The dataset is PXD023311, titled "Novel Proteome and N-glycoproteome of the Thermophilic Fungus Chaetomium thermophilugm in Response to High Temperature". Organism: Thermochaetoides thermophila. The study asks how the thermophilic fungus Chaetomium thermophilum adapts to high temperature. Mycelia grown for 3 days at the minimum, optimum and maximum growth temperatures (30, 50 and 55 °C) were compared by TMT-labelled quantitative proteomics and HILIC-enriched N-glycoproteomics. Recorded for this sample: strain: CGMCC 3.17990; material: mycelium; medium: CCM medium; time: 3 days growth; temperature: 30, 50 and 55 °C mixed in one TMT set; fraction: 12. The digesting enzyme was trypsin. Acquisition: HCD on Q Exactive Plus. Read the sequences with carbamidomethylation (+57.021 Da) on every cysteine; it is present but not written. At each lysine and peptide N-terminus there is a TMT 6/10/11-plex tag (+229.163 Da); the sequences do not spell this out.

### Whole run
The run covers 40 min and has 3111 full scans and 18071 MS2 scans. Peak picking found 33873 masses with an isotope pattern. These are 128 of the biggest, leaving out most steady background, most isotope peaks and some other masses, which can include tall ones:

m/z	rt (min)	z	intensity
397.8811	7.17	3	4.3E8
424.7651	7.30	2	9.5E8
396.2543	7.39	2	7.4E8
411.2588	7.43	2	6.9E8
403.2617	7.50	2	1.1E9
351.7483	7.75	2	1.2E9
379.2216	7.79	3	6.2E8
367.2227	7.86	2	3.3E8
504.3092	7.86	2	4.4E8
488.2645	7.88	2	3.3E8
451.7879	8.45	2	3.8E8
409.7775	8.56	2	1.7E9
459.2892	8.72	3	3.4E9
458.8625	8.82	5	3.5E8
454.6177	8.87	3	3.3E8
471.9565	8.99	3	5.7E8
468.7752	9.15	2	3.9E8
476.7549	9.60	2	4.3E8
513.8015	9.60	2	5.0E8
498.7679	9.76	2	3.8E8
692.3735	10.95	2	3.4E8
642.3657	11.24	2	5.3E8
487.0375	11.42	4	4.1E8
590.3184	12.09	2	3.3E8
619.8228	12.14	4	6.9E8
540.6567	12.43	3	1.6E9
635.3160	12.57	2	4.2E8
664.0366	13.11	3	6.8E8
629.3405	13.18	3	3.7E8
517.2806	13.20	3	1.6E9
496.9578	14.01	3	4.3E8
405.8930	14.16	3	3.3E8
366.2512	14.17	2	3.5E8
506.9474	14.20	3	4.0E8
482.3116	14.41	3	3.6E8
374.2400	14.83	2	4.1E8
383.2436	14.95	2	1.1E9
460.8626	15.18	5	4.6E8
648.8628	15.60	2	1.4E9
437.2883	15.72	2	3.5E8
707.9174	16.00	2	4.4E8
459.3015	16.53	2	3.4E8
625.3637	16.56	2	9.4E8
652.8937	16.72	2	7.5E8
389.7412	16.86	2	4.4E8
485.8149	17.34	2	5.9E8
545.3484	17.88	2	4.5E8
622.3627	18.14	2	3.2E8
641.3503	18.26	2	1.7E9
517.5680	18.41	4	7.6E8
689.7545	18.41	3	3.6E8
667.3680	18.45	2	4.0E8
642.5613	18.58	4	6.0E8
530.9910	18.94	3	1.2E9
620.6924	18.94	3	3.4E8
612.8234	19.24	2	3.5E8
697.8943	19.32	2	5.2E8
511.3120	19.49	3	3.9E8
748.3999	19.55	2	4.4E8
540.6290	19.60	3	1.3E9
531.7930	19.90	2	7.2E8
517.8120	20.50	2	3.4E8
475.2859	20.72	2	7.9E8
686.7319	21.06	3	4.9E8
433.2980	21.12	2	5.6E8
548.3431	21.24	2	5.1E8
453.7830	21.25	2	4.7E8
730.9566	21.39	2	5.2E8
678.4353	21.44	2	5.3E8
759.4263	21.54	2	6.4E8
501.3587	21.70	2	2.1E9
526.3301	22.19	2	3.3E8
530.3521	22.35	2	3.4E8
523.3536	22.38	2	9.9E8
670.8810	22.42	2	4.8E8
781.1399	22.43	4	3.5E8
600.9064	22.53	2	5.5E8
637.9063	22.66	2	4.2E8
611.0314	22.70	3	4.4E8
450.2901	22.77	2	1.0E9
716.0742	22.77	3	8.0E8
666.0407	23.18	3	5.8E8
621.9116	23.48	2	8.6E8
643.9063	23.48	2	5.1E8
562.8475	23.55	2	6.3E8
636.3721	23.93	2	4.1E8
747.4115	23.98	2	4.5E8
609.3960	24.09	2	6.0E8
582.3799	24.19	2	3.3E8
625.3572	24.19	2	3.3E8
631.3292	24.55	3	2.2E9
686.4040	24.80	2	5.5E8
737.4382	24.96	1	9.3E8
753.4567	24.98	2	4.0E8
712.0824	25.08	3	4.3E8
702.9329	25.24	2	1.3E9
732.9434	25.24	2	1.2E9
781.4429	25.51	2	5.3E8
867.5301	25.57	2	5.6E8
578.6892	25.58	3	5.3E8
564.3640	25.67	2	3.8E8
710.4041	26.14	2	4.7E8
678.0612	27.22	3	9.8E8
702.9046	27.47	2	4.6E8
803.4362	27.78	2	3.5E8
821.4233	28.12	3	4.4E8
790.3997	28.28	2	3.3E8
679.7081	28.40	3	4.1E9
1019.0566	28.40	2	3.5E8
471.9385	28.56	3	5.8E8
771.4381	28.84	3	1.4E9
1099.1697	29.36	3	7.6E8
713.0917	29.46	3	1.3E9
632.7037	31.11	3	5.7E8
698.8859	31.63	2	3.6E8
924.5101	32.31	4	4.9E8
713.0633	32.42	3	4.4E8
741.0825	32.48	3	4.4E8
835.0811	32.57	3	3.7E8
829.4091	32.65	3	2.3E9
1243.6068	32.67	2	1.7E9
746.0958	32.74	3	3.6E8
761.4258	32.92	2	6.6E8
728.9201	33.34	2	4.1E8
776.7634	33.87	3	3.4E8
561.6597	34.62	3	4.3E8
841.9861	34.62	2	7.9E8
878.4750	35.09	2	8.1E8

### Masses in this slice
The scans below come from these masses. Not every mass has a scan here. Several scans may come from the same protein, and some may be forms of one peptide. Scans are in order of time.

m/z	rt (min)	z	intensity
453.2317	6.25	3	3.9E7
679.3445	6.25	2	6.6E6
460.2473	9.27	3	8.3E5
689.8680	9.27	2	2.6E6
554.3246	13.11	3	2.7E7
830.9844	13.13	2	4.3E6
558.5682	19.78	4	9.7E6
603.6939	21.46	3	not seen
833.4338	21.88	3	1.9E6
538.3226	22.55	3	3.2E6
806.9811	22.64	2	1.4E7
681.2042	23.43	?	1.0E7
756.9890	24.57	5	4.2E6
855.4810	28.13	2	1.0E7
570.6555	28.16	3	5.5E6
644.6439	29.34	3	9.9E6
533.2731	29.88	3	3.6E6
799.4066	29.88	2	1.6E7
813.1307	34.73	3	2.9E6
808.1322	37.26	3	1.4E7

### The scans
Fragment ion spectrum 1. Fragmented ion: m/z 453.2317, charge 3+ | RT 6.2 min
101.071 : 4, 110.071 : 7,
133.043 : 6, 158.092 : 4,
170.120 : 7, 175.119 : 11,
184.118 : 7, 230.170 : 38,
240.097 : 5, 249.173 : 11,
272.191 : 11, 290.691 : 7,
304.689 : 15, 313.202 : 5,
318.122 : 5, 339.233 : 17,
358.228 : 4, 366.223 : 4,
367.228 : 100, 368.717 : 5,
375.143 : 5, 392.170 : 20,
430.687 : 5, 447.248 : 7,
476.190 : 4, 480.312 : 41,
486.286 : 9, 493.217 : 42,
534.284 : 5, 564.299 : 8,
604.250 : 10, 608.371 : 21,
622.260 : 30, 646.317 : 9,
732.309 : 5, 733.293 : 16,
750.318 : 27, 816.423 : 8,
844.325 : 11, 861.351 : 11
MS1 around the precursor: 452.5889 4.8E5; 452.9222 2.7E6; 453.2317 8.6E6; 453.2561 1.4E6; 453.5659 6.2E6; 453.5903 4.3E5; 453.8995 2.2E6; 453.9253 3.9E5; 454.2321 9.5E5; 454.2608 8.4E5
Top hit: HIQQETGCR
Posterior probability: 99%
Source protein: K Homology domain-containing protein (CTHT_0008720, G0S047, Chaetomium thermophilum)
Interpreted peaks: 367.228 = b1; 493.217 = y4; 480.312 = b2; 230.170 = cleaved tag; 622.260 = y5; 750.318 = y6; 608.371 = b3; 392.170 = y3; 339.233 = a1; 733.293 = y6-17; 304.689 = b3(2+); 861.351 = y7-17; 175.119 = y1; 604.250 = y5-18; 184.118 = b1(2+); 110.071 = imm H; 133.043 = imm C(cam); 732.309 = y6-18; 318.122 = y2-17; 375.143 = y3-17; 430.687 = y7-18(2+); 368.717 = b4(2+); 101.071 = imm Q; 476.190 = y4-17; 158.092 = y1-17

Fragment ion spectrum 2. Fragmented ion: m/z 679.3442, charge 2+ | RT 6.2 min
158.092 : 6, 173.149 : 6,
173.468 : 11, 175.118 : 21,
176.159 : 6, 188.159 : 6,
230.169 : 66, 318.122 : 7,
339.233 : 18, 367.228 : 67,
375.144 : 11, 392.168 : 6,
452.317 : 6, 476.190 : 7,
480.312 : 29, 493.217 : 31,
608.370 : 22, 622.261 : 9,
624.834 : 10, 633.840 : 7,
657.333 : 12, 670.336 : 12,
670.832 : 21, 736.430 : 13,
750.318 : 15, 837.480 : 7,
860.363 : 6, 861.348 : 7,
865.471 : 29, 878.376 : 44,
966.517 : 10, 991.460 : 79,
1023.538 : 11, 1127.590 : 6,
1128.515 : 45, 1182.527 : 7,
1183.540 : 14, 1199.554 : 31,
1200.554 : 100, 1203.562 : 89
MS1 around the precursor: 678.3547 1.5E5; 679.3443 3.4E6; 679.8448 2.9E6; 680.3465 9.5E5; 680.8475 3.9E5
The same neutral mass as scan 1, at another charge and at about the same time. Recurring here: scan 1's b1, b2, b3, y1, y3, y4, y5 and y6.
Top hit: HIQQETGCR
Posterior probability: 99%
Source protein: K Homology domain-containing protein (CTHT_0008720, G0S047, Chaetomium thermophilum)
Interpreted peaks: 991.460 = y8; 367.228 = b1; 230.169 = cleaved tag; 878.376 = y7; 493.217 = y4; 865.471 = b5; 480.312 = b2; 608.370 = b3; 175.118 = y1; 670.832 = precursor-17(2+); 339.233 = a1; 750.318 = y6; 736.430 = b4; 670.336 = precursor-18(2+); 1023.538 = b7; 375.144 = y3-17; 966.517 = b6; 622.261 = y5; 837.480 = a5; 476.190 = y4-17; 861.348 = y7-17; 318.122 = y2-17; 158.092 = y1-17; 860.363 = y7-18; 452.317 = a2; 392.168 = y3

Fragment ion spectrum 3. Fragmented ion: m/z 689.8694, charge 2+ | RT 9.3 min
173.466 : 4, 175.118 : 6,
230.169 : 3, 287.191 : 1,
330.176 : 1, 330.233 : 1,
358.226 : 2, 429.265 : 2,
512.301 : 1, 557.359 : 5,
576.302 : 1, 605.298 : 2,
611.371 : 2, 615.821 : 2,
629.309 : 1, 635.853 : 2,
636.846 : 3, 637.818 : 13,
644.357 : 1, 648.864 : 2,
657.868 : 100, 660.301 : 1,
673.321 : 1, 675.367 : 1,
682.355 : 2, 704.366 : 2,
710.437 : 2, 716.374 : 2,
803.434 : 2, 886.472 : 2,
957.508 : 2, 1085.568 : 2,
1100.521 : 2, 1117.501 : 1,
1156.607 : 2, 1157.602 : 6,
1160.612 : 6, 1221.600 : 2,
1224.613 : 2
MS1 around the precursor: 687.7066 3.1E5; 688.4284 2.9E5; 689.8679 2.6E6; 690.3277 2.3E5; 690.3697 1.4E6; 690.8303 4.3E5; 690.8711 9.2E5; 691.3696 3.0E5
Top hit: GAAM[Oxidation]VVGSGGTAR
Posterior probability: 90%
Source protein: Pentafunctional AROM polypeptide (CTHT_0008860, G0S061, Chaetomium thermophilum)
Interpreted peaks: 657.868 = precursor-64(2+); 175.118 = y1; 230.169 = cleaved tag; 957.508 = b9-18; 358.226 = b2; 429.265 = b3; 704.366 = y8; 886.472 = y10-64; 605.298 = y7; 803.434 = y9; 611.371 = b5-64; 710.437 = b6-64; 330.233 = a2; 512.301 = b4-64; 287.191 = b1; 330.176 = y3-17; 576.302 = b4; 675.367 = b5

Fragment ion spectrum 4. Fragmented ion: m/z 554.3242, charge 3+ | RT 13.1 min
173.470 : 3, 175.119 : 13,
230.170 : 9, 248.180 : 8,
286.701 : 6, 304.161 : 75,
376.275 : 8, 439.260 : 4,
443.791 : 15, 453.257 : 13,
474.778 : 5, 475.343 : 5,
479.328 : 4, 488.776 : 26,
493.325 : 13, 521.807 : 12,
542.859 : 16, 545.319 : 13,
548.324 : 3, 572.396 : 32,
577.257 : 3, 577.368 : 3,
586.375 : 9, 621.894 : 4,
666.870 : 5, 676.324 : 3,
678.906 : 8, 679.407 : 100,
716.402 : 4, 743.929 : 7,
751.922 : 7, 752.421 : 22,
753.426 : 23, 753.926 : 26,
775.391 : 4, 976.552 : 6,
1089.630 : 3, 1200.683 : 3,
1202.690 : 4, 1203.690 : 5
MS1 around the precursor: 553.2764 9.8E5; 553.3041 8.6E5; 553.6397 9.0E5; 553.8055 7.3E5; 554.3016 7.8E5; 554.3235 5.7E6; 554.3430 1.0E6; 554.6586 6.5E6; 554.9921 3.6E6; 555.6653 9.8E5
Top hit: VKAEVVSADER
Posterior probability: 99%
Source protein: Pentafunctional AROM polypeptide (CTHT_0008860, G0S061, Chaetomium thermophilum)
Interpreted peaks: 679.407 = b9(2+); 304.161 = y2; 542.859 = b6(2+); 443.791 = b4(2+); 493.325 = b5(2+); 175.119 = y1; 586.375 = b7(2+); 230.170 = cleaved tag; 743.929 = b10(2+); 666.870 = y10(2+); 621.894 = b8(2+); 775.391 = y7; 676.324 = y6; 577.368 = b7-18(2+); 577.257 = y5; 548.324 = precursor-18(3+)

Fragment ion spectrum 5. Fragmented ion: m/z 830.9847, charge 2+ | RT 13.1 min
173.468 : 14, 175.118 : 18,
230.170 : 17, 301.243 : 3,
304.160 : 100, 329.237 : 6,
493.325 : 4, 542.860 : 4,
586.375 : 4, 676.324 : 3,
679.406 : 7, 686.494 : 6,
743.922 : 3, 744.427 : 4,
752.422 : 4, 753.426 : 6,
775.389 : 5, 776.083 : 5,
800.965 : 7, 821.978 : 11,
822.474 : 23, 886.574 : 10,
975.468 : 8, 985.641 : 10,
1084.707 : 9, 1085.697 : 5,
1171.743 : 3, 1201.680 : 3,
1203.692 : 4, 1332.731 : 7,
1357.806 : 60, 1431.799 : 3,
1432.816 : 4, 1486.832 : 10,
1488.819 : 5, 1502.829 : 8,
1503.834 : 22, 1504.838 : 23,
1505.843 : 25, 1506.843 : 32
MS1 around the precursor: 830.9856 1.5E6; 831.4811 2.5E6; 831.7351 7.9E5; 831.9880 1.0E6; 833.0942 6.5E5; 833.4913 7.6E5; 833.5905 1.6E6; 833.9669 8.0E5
The same neutral mass as scan 4, at another charge and at about the same time. Recurring here: that scan's b6(2+), b7(2+), b9(2+), b10(2+), y1, y2, y6 and y7.
Top hit: VKAEVVSADER
Posterior probability: 99%
Source protein: Pentafunctional AROM polypeptide (CTHT_0008860, G0S061, Chaetomium thermophilum)
Interpreted peaks: 304.160 = y2; 1357.806 = b9; 822.474 = precursor-17(2+); 175.118 = y1; 230.170 = cleaved tag; 821.978 = precursor-18(2+); 886.574 = b4; 985.641 = b5; 1084.707 = b6; 975.468 = y9; 1332.731 = y10; 679.406 = b9(2+); 329.237 = b1; 686.494 = b2; 775.389 = y7; 586.375 = b7(2+); 542.860 = b6(2+); 744.427 = b10(2+) 13C; 493.325 = b5(2+); 743.922 = b10(2+); 301.243 = a1; 1171.743 = b7; 676.324 = y6

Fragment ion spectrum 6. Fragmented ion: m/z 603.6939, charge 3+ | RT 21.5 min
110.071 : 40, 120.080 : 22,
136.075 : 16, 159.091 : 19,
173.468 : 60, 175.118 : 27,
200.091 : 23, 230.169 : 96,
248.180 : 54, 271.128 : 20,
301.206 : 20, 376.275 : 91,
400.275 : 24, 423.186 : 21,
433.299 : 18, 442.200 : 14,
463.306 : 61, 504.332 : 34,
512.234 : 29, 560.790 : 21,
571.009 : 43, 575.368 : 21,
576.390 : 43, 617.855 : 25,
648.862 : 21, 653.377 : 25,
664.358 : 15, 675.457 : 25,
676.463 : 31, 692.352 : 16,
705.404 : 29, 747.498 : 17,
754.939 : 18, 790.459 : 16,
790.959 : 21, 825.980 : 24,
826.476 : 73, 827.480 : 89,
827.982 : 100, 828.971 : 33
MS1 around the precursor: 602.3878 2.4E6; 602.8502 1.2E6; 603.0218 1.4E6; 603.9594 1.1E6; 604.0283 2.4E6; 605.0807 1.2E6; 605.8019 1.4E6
Top hit: no peptide assigned

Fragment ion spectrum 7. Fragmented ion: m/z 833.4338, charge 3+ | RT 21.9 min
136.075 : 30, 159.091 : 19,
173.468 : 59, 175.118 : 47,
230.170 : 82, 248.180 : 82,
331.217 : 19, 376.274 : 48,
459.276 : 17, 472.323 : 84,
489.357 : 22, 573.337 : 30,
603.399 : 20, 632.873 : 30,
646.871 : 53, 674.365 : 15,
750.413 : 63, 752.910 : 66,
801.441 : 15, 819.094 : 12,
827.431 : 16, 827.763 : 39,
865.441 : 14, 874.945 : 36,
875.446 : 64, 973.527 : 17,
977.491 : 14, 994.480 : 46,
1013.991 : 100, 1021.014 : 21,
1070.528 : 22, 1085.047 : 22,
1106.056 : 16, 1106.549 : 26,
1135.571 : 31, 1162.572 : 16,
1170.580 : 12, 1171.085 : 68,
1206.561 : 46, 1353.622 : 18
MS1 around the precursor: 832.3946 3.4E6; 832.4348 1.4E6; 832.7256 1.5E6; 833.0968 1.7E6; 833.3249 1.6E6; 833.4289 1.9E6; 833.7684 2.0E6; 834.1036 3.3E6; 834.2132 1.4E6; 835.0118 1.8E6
Top hit: TQSQGGKFPDEDYDLALR
Posterior probability: 99%
Source protein: Pentafunctional AROM polypeptide (CTHT_0008860, G0S061, Chaetomium thermophilum)
Interpreted peaks: 1013.991 = b14(2+); 472.323 = y4; 230.170 = cleaved tag; 752.910 = b10(2+); 875.446 = y13-18(2+); 750.413 = y6; 646.871 = b8(2+); 175.118 = y1; 994.480 = y8; 1206.561 = y10; 827.763 = precursor-17(3+); 874.945 = b12(2+); 573.337 = b7(2+); 136.075 = imm Y; 1106.549 = b16(2+) 13C; 1070.528 = b15(2+); 331.217 = b1; 1353.622 = y11; 459.276 = b2; 1106.056 = b16(2+); 827.431 = precursor-18(3+); 674.365 = b4; 865.441 = y7

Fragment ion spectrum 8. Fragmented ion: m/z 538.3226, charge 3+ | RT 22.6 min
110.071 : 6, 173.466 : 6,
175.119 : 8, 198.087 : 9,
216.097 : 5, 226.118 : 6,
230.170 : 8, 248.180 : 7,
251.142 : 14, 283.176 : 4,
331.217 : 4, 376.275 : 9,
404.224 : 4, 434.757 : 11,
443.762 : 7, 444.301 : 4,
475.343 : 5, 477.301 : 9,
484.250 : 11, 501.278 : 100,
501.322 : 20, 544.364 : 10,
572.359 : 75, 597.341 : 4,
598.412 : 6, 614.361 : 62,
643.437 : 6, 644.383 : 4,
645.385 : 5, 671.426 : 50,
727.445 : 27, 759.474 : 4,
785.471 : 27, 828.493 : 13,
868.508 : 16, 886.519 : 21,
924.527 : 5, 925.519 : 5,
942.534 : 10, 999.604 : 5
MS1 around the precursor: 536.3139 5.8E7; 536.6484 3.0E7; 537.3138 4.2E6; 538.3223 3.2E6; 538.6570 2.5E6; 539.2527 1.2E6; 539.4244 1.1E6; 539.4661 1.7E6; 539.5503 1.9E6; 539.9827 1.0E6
Top hit: TIGAVNTIIPQTR
Posterior probability: 99%
Source protein: Pentafunctional AROM polypeptide (CTHT_0008860, G0S061, Chaetomium thermophilum)
Interpreted peaks: 501.278 = y4; 572.359 = b4; 614.361 = y5; 671.426 = b5; 785.471 = b6; 727.445 = y6; 886.519 = b7; 501.322 = b3; 868.508 = b7-18; 251.142 = y4(2+); 828.493 = y7; 484.250 = y4-17; 942.534 = y8; 544.364 = a4; 198.087 = int(NT-18); 230.170 = cleaved tag; 175.119 = y1; 643.437 = a5; 226.118 = int(PQ); 924.527 = y8-18; 999.604 = b8; 216.097 = int(NT); 444.301 = b2; 404.224 = y3; 331.217 = b1

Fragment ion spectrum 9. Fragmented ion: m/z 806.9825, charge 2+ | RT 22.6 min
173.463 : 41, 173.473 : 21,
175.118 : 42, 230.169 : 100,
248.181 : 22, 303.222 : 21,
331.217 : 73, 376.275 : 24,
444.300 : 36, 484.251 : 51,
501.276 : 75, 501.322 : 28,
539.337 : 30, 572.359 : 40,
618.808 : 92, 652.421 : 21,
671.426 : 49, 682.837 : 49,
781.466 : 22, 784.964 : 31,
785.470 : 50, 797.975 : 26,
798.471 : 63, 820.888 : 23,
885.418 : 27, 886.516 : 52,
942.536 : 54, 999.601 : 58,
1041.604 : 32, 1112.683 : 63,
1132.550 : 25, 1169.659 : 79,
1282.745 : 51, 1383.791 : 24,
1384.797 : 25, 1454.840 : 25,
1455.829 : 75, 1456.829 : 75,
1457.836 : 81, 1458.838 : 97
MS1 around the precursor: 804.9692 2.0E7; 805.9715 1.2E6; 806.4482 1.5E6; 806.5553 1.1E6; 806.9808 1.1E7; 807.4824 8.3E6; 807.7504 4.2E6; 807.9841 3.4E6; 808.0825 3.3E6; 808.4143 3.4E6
Same neutral mass as scan 8, at another charge and at about the same time. The peaks in common include that scan's b4, b5, b6, b7, b8, y1, y4 and y8.
Top hit: TIGAVNTIIPQTR
Posterior probability: 99%
Source protein: Pentafunctional AROM polypeptide (CTHT_0008860, G0S061, Chaetomium thermophilum)
Interpreted peaks: 230.169 = cleaved tag; 1169.659 = y11; 501.276 = y4; 331.217 = b1; 1112.683 = b9; 798.471 = precursor-17(2+); 999.601 = b8; 942.536 = y8; 886.516 = b7; 1282.745 = y12; 484.251 = y4-17; 785.470 = b6; 671.426 = b5; 175.118 = y1; 572.359 = b4; 444.300 = b2; 1041.604 = y9; 501.322 = b3; 797.975 = precursor-18(2+); 303.222 = a1

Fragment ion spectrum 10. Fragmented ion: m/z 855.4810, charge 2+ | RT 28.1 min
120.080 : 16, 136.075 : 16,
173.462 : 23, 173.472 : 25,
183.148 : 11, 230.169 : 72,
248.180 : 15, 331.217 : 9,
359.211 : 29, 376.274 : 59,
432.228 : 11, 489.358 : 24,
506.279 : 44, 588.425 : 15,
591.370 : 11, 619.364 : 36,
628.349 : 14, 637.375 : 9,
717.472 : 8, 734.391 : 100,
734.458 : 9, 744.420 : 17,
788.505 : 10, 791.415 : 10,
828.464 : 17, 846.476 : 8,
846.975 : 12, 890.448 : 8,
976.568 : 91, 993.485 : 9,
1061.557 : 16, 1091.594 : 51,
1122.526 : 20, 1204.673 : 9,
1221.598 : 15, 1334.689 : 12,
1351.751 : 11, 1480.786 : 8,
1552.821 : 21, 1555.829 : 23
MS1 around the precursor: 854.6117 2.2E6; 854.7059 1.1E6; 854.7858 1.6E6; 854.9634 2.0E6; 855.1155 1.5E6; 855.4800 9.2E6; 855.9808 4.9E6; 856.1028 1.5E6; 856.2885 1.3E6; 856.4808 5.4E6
Top hit: EFIN[Deamidated]GMAEVIK
Posterior probability: 99%
Source protein: Pentafunctional AROM polypeptide (CTHT_0008860, G0S061, Chaetomium thermophilum)
Interpreted peaks: 734.391 = b4; 976.568 = y7; 230.169 = cleaved tag; 376.274 = y1; 1091.594 = y8; 506.279 = b2; 619.364 = b3; 359.211 = b1; 489.358 = y2; 1122.526 = b8; 120.080 = imm F; 1221.598 = b9; 588.425 = y3; 1334.689 = b10; 846.975 = precursor-18(2+) 13C; 591.370 = a3; 1351.751 = y10; 788.505 = y5; 791.415 = b5; 1204.673 = y9; 993.485 = b7; 331.217 = a1; 846.476 = precursor-18(2+); 717.472 = y4

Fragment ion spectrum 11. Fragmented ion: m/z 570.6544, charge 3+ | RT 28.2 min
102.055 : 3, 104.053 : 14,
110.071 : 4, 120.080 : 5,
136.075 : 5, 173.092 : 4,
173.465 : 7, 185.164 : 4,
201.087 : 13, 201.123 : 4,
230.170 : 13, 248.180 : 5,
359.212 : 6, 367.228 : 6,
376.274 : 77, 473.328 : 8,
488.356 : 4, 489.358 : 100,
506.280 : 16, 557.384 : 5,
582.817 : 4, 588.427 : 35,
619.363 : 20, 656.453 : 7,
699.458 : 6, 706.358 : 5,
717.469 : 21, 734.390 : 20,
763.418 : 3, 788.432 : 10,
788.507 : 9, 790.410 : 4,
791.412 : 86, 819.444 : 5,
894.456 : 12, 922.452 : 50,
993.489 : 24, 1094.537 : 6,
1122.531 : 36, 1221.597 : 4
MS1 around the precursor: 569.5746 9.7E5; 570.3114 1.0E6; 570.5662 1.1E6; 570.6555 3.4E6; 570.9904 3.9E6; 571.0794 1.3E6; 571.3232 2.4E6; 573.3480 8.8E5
Same neutral mass as scan 10, in a different charge state and at about the same time. The peaks in common include scan 10's b7, b8, b9, y1, y2, y3, y4 and y5.
Top hit: EFIN[Deamidated]GMAEVIK
Posterior probability: 99%
Source protein: Pentafunctional AROM polypeptide (CTHT_0008860, G0S061, Chaetomium thermophilum)
Interpreted peaks: 489.358 = y2; 791.412 = b5; 376.274 = y1; 922.452 = b6; 1122.531 = b8; 588.427 = y3; 993.489 = b7; 717.469 = y4; 734.390 = b4; 619.363 = b3; 506.280 = b2; 104.053 = imm M; 230.170 = cleaved tag; 201.087 = int(AE); 894.456 = a6; 788.507 = y5; 699.458 = y4-18; 1094.537 = a8; 359.212 = b1; 120.080 = imm F; 1221.597 = b9; 173.092 = int(AE-28); 102.055 = imm E; 763.418 = a5

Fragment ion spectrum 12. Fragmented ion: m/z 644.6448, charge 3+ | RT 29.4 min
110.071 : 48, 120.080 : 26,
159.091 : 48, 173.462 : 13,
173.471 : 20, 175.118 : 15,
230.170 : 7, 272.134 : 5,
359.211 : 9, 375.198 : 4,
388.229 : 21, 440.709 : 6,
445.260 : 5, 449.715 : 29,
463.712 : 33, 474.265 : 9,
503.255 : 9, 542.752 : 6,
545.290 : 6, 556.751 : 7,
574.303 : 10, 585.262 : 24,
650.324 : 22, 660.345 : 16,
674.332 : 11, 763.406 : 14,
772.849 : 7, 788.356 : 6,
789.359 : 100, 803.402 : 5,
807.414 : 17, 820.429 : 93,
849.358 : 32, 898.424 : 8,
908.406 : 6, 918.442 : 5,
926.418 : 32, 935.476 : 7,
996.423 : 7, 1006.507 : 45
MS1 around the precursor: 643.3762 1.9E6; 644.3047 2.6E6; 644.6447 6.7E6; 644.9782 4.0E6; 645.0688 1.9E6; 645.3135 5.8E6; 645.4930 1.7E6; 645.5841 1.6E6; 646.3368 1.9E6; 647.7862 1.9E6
Top hit: EWEDHWGLFDVNR
Posterior probability: 99%
Source protein: glucan endo-1,3-beta-D-glucosidase (CTHT_0003990, G0RZS2, Chaetomium thermophilum)
Interpreted peaks: 789.359 = b4; 820.429 = y7; 110.071 = imm H; 159.091 = imm W; 1006.507 = y8; 463.712 = b5(2+); 926.418 = b5; 120.080 = imm F; 585.262 = b7(2+); 650.324 = y5; 388.229 = y3; 175.118 = y1; 763.406 = y6; 674.332 = b3; 359.211 = b1; 503.255 = y4; 898.424 = a5; 772.849 = b10(2+); 230.170 = cleaved tag; 556.751 = b6(2+); 908.406 = b5-18; 545.290 = b2; 272.134 = y2-17; 803.402 = y7-17
Another precursor seems to contribute: ASGECDFQFWVAER [z=3] - 375.198 = y3; 445.260 = b3; 474.265 = y4; 574.303 = b4; 660.345 = y5; 807.414 = y6; 849.358 = b6; 935.476 = y7; 996.423 = b7

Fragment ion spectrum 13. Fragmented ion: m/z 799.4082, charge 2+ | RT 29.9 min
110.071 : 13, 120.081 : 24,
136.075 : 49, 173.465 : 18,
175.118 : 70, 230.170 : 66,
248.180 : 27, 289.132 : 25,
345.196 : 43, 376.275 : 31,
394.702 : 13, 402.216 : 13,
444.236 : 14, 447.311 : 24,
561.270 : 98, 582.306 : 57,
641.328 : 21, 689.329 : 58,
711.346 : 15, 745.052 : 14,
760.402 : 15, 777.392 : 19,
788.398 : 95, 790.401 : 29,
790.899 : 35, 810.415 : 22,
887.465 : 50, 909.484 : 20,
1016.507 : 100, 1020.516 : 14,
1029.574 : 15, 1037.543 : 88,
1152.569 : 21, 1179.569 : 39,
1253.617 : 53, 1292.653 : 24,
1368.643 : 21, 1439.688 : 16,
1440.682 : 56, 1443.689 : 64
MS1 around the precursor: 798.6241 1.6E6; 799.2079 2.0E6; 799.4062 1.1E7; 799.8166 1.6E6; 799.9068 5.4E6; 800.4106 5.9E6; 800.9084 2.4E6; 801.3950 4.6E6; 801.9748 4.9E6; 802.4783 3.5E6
Top hit: DTDQVVEYLMR
Posterior probability: 99%
Source protein: Pentafunctional AROM polypeptide (CTHT_0008860, G0S061, Chaetomium thermophilum)
Interpreted peaks: 1016.507 = b7; 561.270 = b3; 788.398 = b5; 1037.543 = y8; 175.118 = y1; 230.170 = cleaved tag; 689.329 = b4; 582.306 = y4; 1253.617 = y10; 887.465 = b6; 136.075 = imm Y; 345.196 = b1; 1179.569 = b8; 790.899 = precursor-17(2+); 790.401 = precursor-18(2+); 289.132 = y2-17; 1292.653 = b9; 810.415 = y6; 1152.569 = y9; 909.484 = y7; 760.402 = a5; 711.346 = y5; 1020.516 = y8-17; 402.216 = y3-17

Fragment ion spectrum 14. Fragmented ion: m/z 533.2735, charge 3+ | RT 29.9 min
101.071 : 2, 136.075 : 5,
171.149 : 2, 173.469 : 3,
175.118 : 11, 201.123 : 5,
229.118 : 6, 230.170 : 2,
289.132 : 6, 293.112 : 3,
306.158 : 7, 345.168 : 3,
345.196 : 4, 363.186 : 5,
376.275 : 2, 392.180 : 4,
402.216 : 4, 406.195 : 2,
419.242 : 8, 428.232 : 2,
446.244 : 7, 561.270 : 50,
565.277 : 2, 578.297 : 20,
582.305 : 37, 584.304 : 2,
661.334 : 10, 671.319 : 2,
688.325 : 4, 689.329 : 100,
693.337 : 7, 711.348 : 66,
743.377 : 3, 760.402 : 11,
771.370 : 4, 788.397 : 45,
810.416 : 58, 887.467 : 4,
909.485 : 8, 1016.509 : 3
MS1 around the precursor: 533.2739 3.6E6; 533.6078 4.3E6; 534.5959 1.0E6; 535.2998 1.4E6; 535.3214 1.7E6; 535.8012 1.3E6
The same neutral mass as scan 13, in a different charge state and at about the same time. Shared peaks include that scan's b5, b6, b7, y1, y4, y5, y6 and y7.
Top hit: DTDQVVEYLMR
Posterior probability: 99%
Source protein: Pentafunctional AROM polypeptide (CTHT_0008860, G0S061, Chaetomium thermophilum)
Interpreted peaks: 689.329 = b4; 711.348 = y5; 810.416 = y6; 561.270 = b3; 788.397 = b5; 582.305 = y4; 175.118 = y1; 760.402 = a5; 661.334 = a4; 419.242 = y3; 909.485 = y7; 306.158 = y2; 693.337 = y5-18; 446.244 = b2; 289.132 = y2-17; 229.118 = int(VE); 136.075 = imm Y; 201.123 = int(VE-28); 392.180 = int(VEY); 887.467 = b6; 402.216 = y3-17; 771.370 = b5-17; 345.196 = b1; 293.112 = int(EY); 1016.509 = b7; 101.071 = imm Q; 671.319 = b4-18; 565.277 = y4-17; 406.195 = int(EYL); 230.170 = cleaved tag; 428.232 = b2-18

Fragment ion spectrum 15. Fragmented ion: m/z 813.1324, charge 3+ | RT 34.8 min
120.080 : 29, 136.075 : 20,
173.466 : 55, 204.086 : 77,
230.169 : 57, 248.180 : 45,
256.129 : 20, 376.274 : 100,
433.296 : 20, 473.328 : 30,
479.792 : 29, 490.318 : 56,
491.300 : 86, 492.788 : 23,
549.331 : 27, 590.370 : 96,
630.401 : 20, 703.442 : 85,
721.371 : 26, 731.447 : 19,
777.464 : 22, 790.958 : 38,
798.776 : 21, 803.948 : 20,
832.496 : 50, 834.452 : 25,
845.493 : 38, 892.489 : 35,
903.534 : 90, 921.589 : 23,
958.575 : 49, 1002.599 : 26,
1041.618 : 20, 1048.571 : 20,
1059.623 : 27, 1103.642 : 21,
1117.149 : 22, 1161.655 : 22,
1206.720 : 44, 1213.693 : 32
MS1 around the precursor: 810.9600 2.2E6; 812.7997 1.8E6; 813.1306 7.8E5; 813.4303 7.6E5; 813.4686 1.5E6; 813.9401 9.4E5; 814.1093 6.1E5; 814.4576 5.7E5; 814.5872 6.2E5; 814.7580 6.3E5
Top hit: FVQVPTTLLAM[Oxidation]VDSSIGGK
Posterior probability: 90%
Source protein: Pentafunctional AROM polypeptide (CTHT_0008860, G0S061, Chaetomium thermophilum)
Interpreted peaks: 376.274 = y1; 230.169 = cleaved tag; 490.318 = y3; 892.489 = y7; 120.080 = imm F; 777.464 = y6; 433.296 = y2
Another precursor seems to contribute: TGEGFILTLAPSTPIPVLLNR [z=3] - 721.371 = b5; 834.452 = b6; 921.589 = y8; 1206.720 = y11

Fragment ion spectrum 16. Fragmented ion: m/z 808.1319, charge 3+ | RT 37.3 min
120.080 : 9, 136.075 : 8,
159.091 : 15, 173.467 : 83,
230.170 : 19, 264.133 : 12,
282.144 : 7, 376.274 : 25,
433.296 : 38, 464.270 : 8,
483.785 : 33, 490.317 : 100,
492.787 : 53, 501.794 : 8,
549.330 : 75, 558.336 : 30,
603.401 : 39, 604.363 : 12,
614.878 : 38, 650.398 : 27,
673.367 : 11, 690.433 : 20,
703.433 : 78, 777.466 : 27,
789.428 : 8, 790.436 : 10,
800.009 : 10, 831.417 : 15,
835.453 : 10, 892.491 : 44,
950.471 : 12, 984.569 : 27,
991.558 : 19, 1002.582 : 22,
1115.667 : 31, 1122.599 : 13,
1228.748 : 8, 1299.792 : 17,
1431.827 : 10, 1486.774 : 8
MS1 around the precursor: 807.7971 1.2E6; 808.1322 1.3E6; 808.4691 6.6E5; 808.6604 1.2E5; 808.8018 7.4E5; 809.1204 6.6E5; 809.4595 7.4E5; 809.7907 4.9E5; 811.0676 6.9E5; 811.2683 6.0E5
Top hit: FVQVPTTLLAMVDSSIGGK isolated at M+1
Posterior probability: 99%
Source protein: Pentafunctional AROM polypeptide (CTHT_0008860, G0S061, Chaetomium thermophilum)
Interpreted peaks: 490.317 = y3; 703.433 = b4; 892.491 = y7; 603.401 = y4; 433.296 = y2; 1115.667 = b8; 777.466 = y6; 984.569 = b7-18; 376.274 = y1; 1002.582 = b7; 690.433 = y5; 991.558 = y8; 230.170 = cleaved tag; 1299.792 = b10; 1122.599 = y9; 604.363 = b3; 120.080 = imm F; 1228.748 = b9

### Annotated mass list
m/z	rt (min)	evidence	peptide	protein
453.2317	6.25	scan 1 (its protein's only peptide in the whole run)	HIQQETGCR	K Homology domain-containing protein (G0S047) (rests on one peptide)
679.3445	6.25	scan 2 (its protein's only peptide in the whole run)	HIQQETGCR	K Homology domain-containing protein (G0S047) (rests on one peptide)
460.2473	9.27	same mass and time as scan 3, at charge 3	GAAM[Oxidation]VVGSGGTAR	Pentafunctional AROM polypeptide (G0S061)
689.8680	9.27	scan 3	GAAM[Oxidation]VVGSGGTAR	Pentafunctional AROM polypeptide (G0S061)
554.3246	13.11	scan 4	VKAEVVSADER	Pentafunctional AROM polypeptide (G0S061)
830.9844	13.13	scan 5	VKAEVVSADER	Pentafunctional AROM polypeptide (G0S061)
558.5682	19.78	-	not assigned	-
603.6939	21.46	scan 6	not assigned	-
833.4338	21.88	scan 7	TQSQGGKFPDEDYDLALR	Pentafunctional AROM polypeptide (G0S061)
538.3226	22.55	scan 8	TIGAVNTIIPQTR	Pentafunctional AROM polypeptide (G0S061)
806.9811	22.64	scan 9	TIGAVNTIIPQTR	Pentafunctional AROM polypeptide (G0S061)
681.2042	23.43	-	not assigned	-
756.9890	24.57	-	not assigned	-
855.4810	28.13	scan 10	EFIN[Deamidated]GMAEVIK	Pentafunctional AROM polypeptide (G0S061)
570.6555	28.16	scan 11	EFIN[Deamidated]GMAEVIK	Pentafunctional AROM polypeptide (G0S061)
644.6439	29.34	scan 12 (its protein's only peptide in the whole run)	EWEDHWGLFDVNR	glucan endo-1,3-beta-D-glucosidase (G0RZS2) (rests on one peptide)
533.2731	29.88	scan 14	DTDQVVEYLMR	Pentafunctional AROM polypeptide (G0S061)
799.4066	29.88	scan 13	DTDQVVEYLMR	Pentafunctional AROM polypeptide (G0S061)
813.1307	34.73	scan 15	FVQVPTTLLAM[Oxidation]VDSSIGGK	Pentafunctional AROM polypeptide (G0S061)
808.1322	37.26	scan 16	FVQVPTTLLAMVDSSIGGK isolated at M+1	Pentafunctional AROM polypeptide (G0S061)

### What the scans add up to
- Scans 3, 4, 5, 7, 8, 9, 10, 11, 13, 14, 15 and 16: 7 peptides of Pentafunctional AROM polypeptide (CTHT_0008860, G0S061, Chaetomium thermophilum). These scans cover residues 141-159, 194-204, 256-266, 977-987, 1121-1138, 1369-1381 and 1420-1432 of its 1581 residues.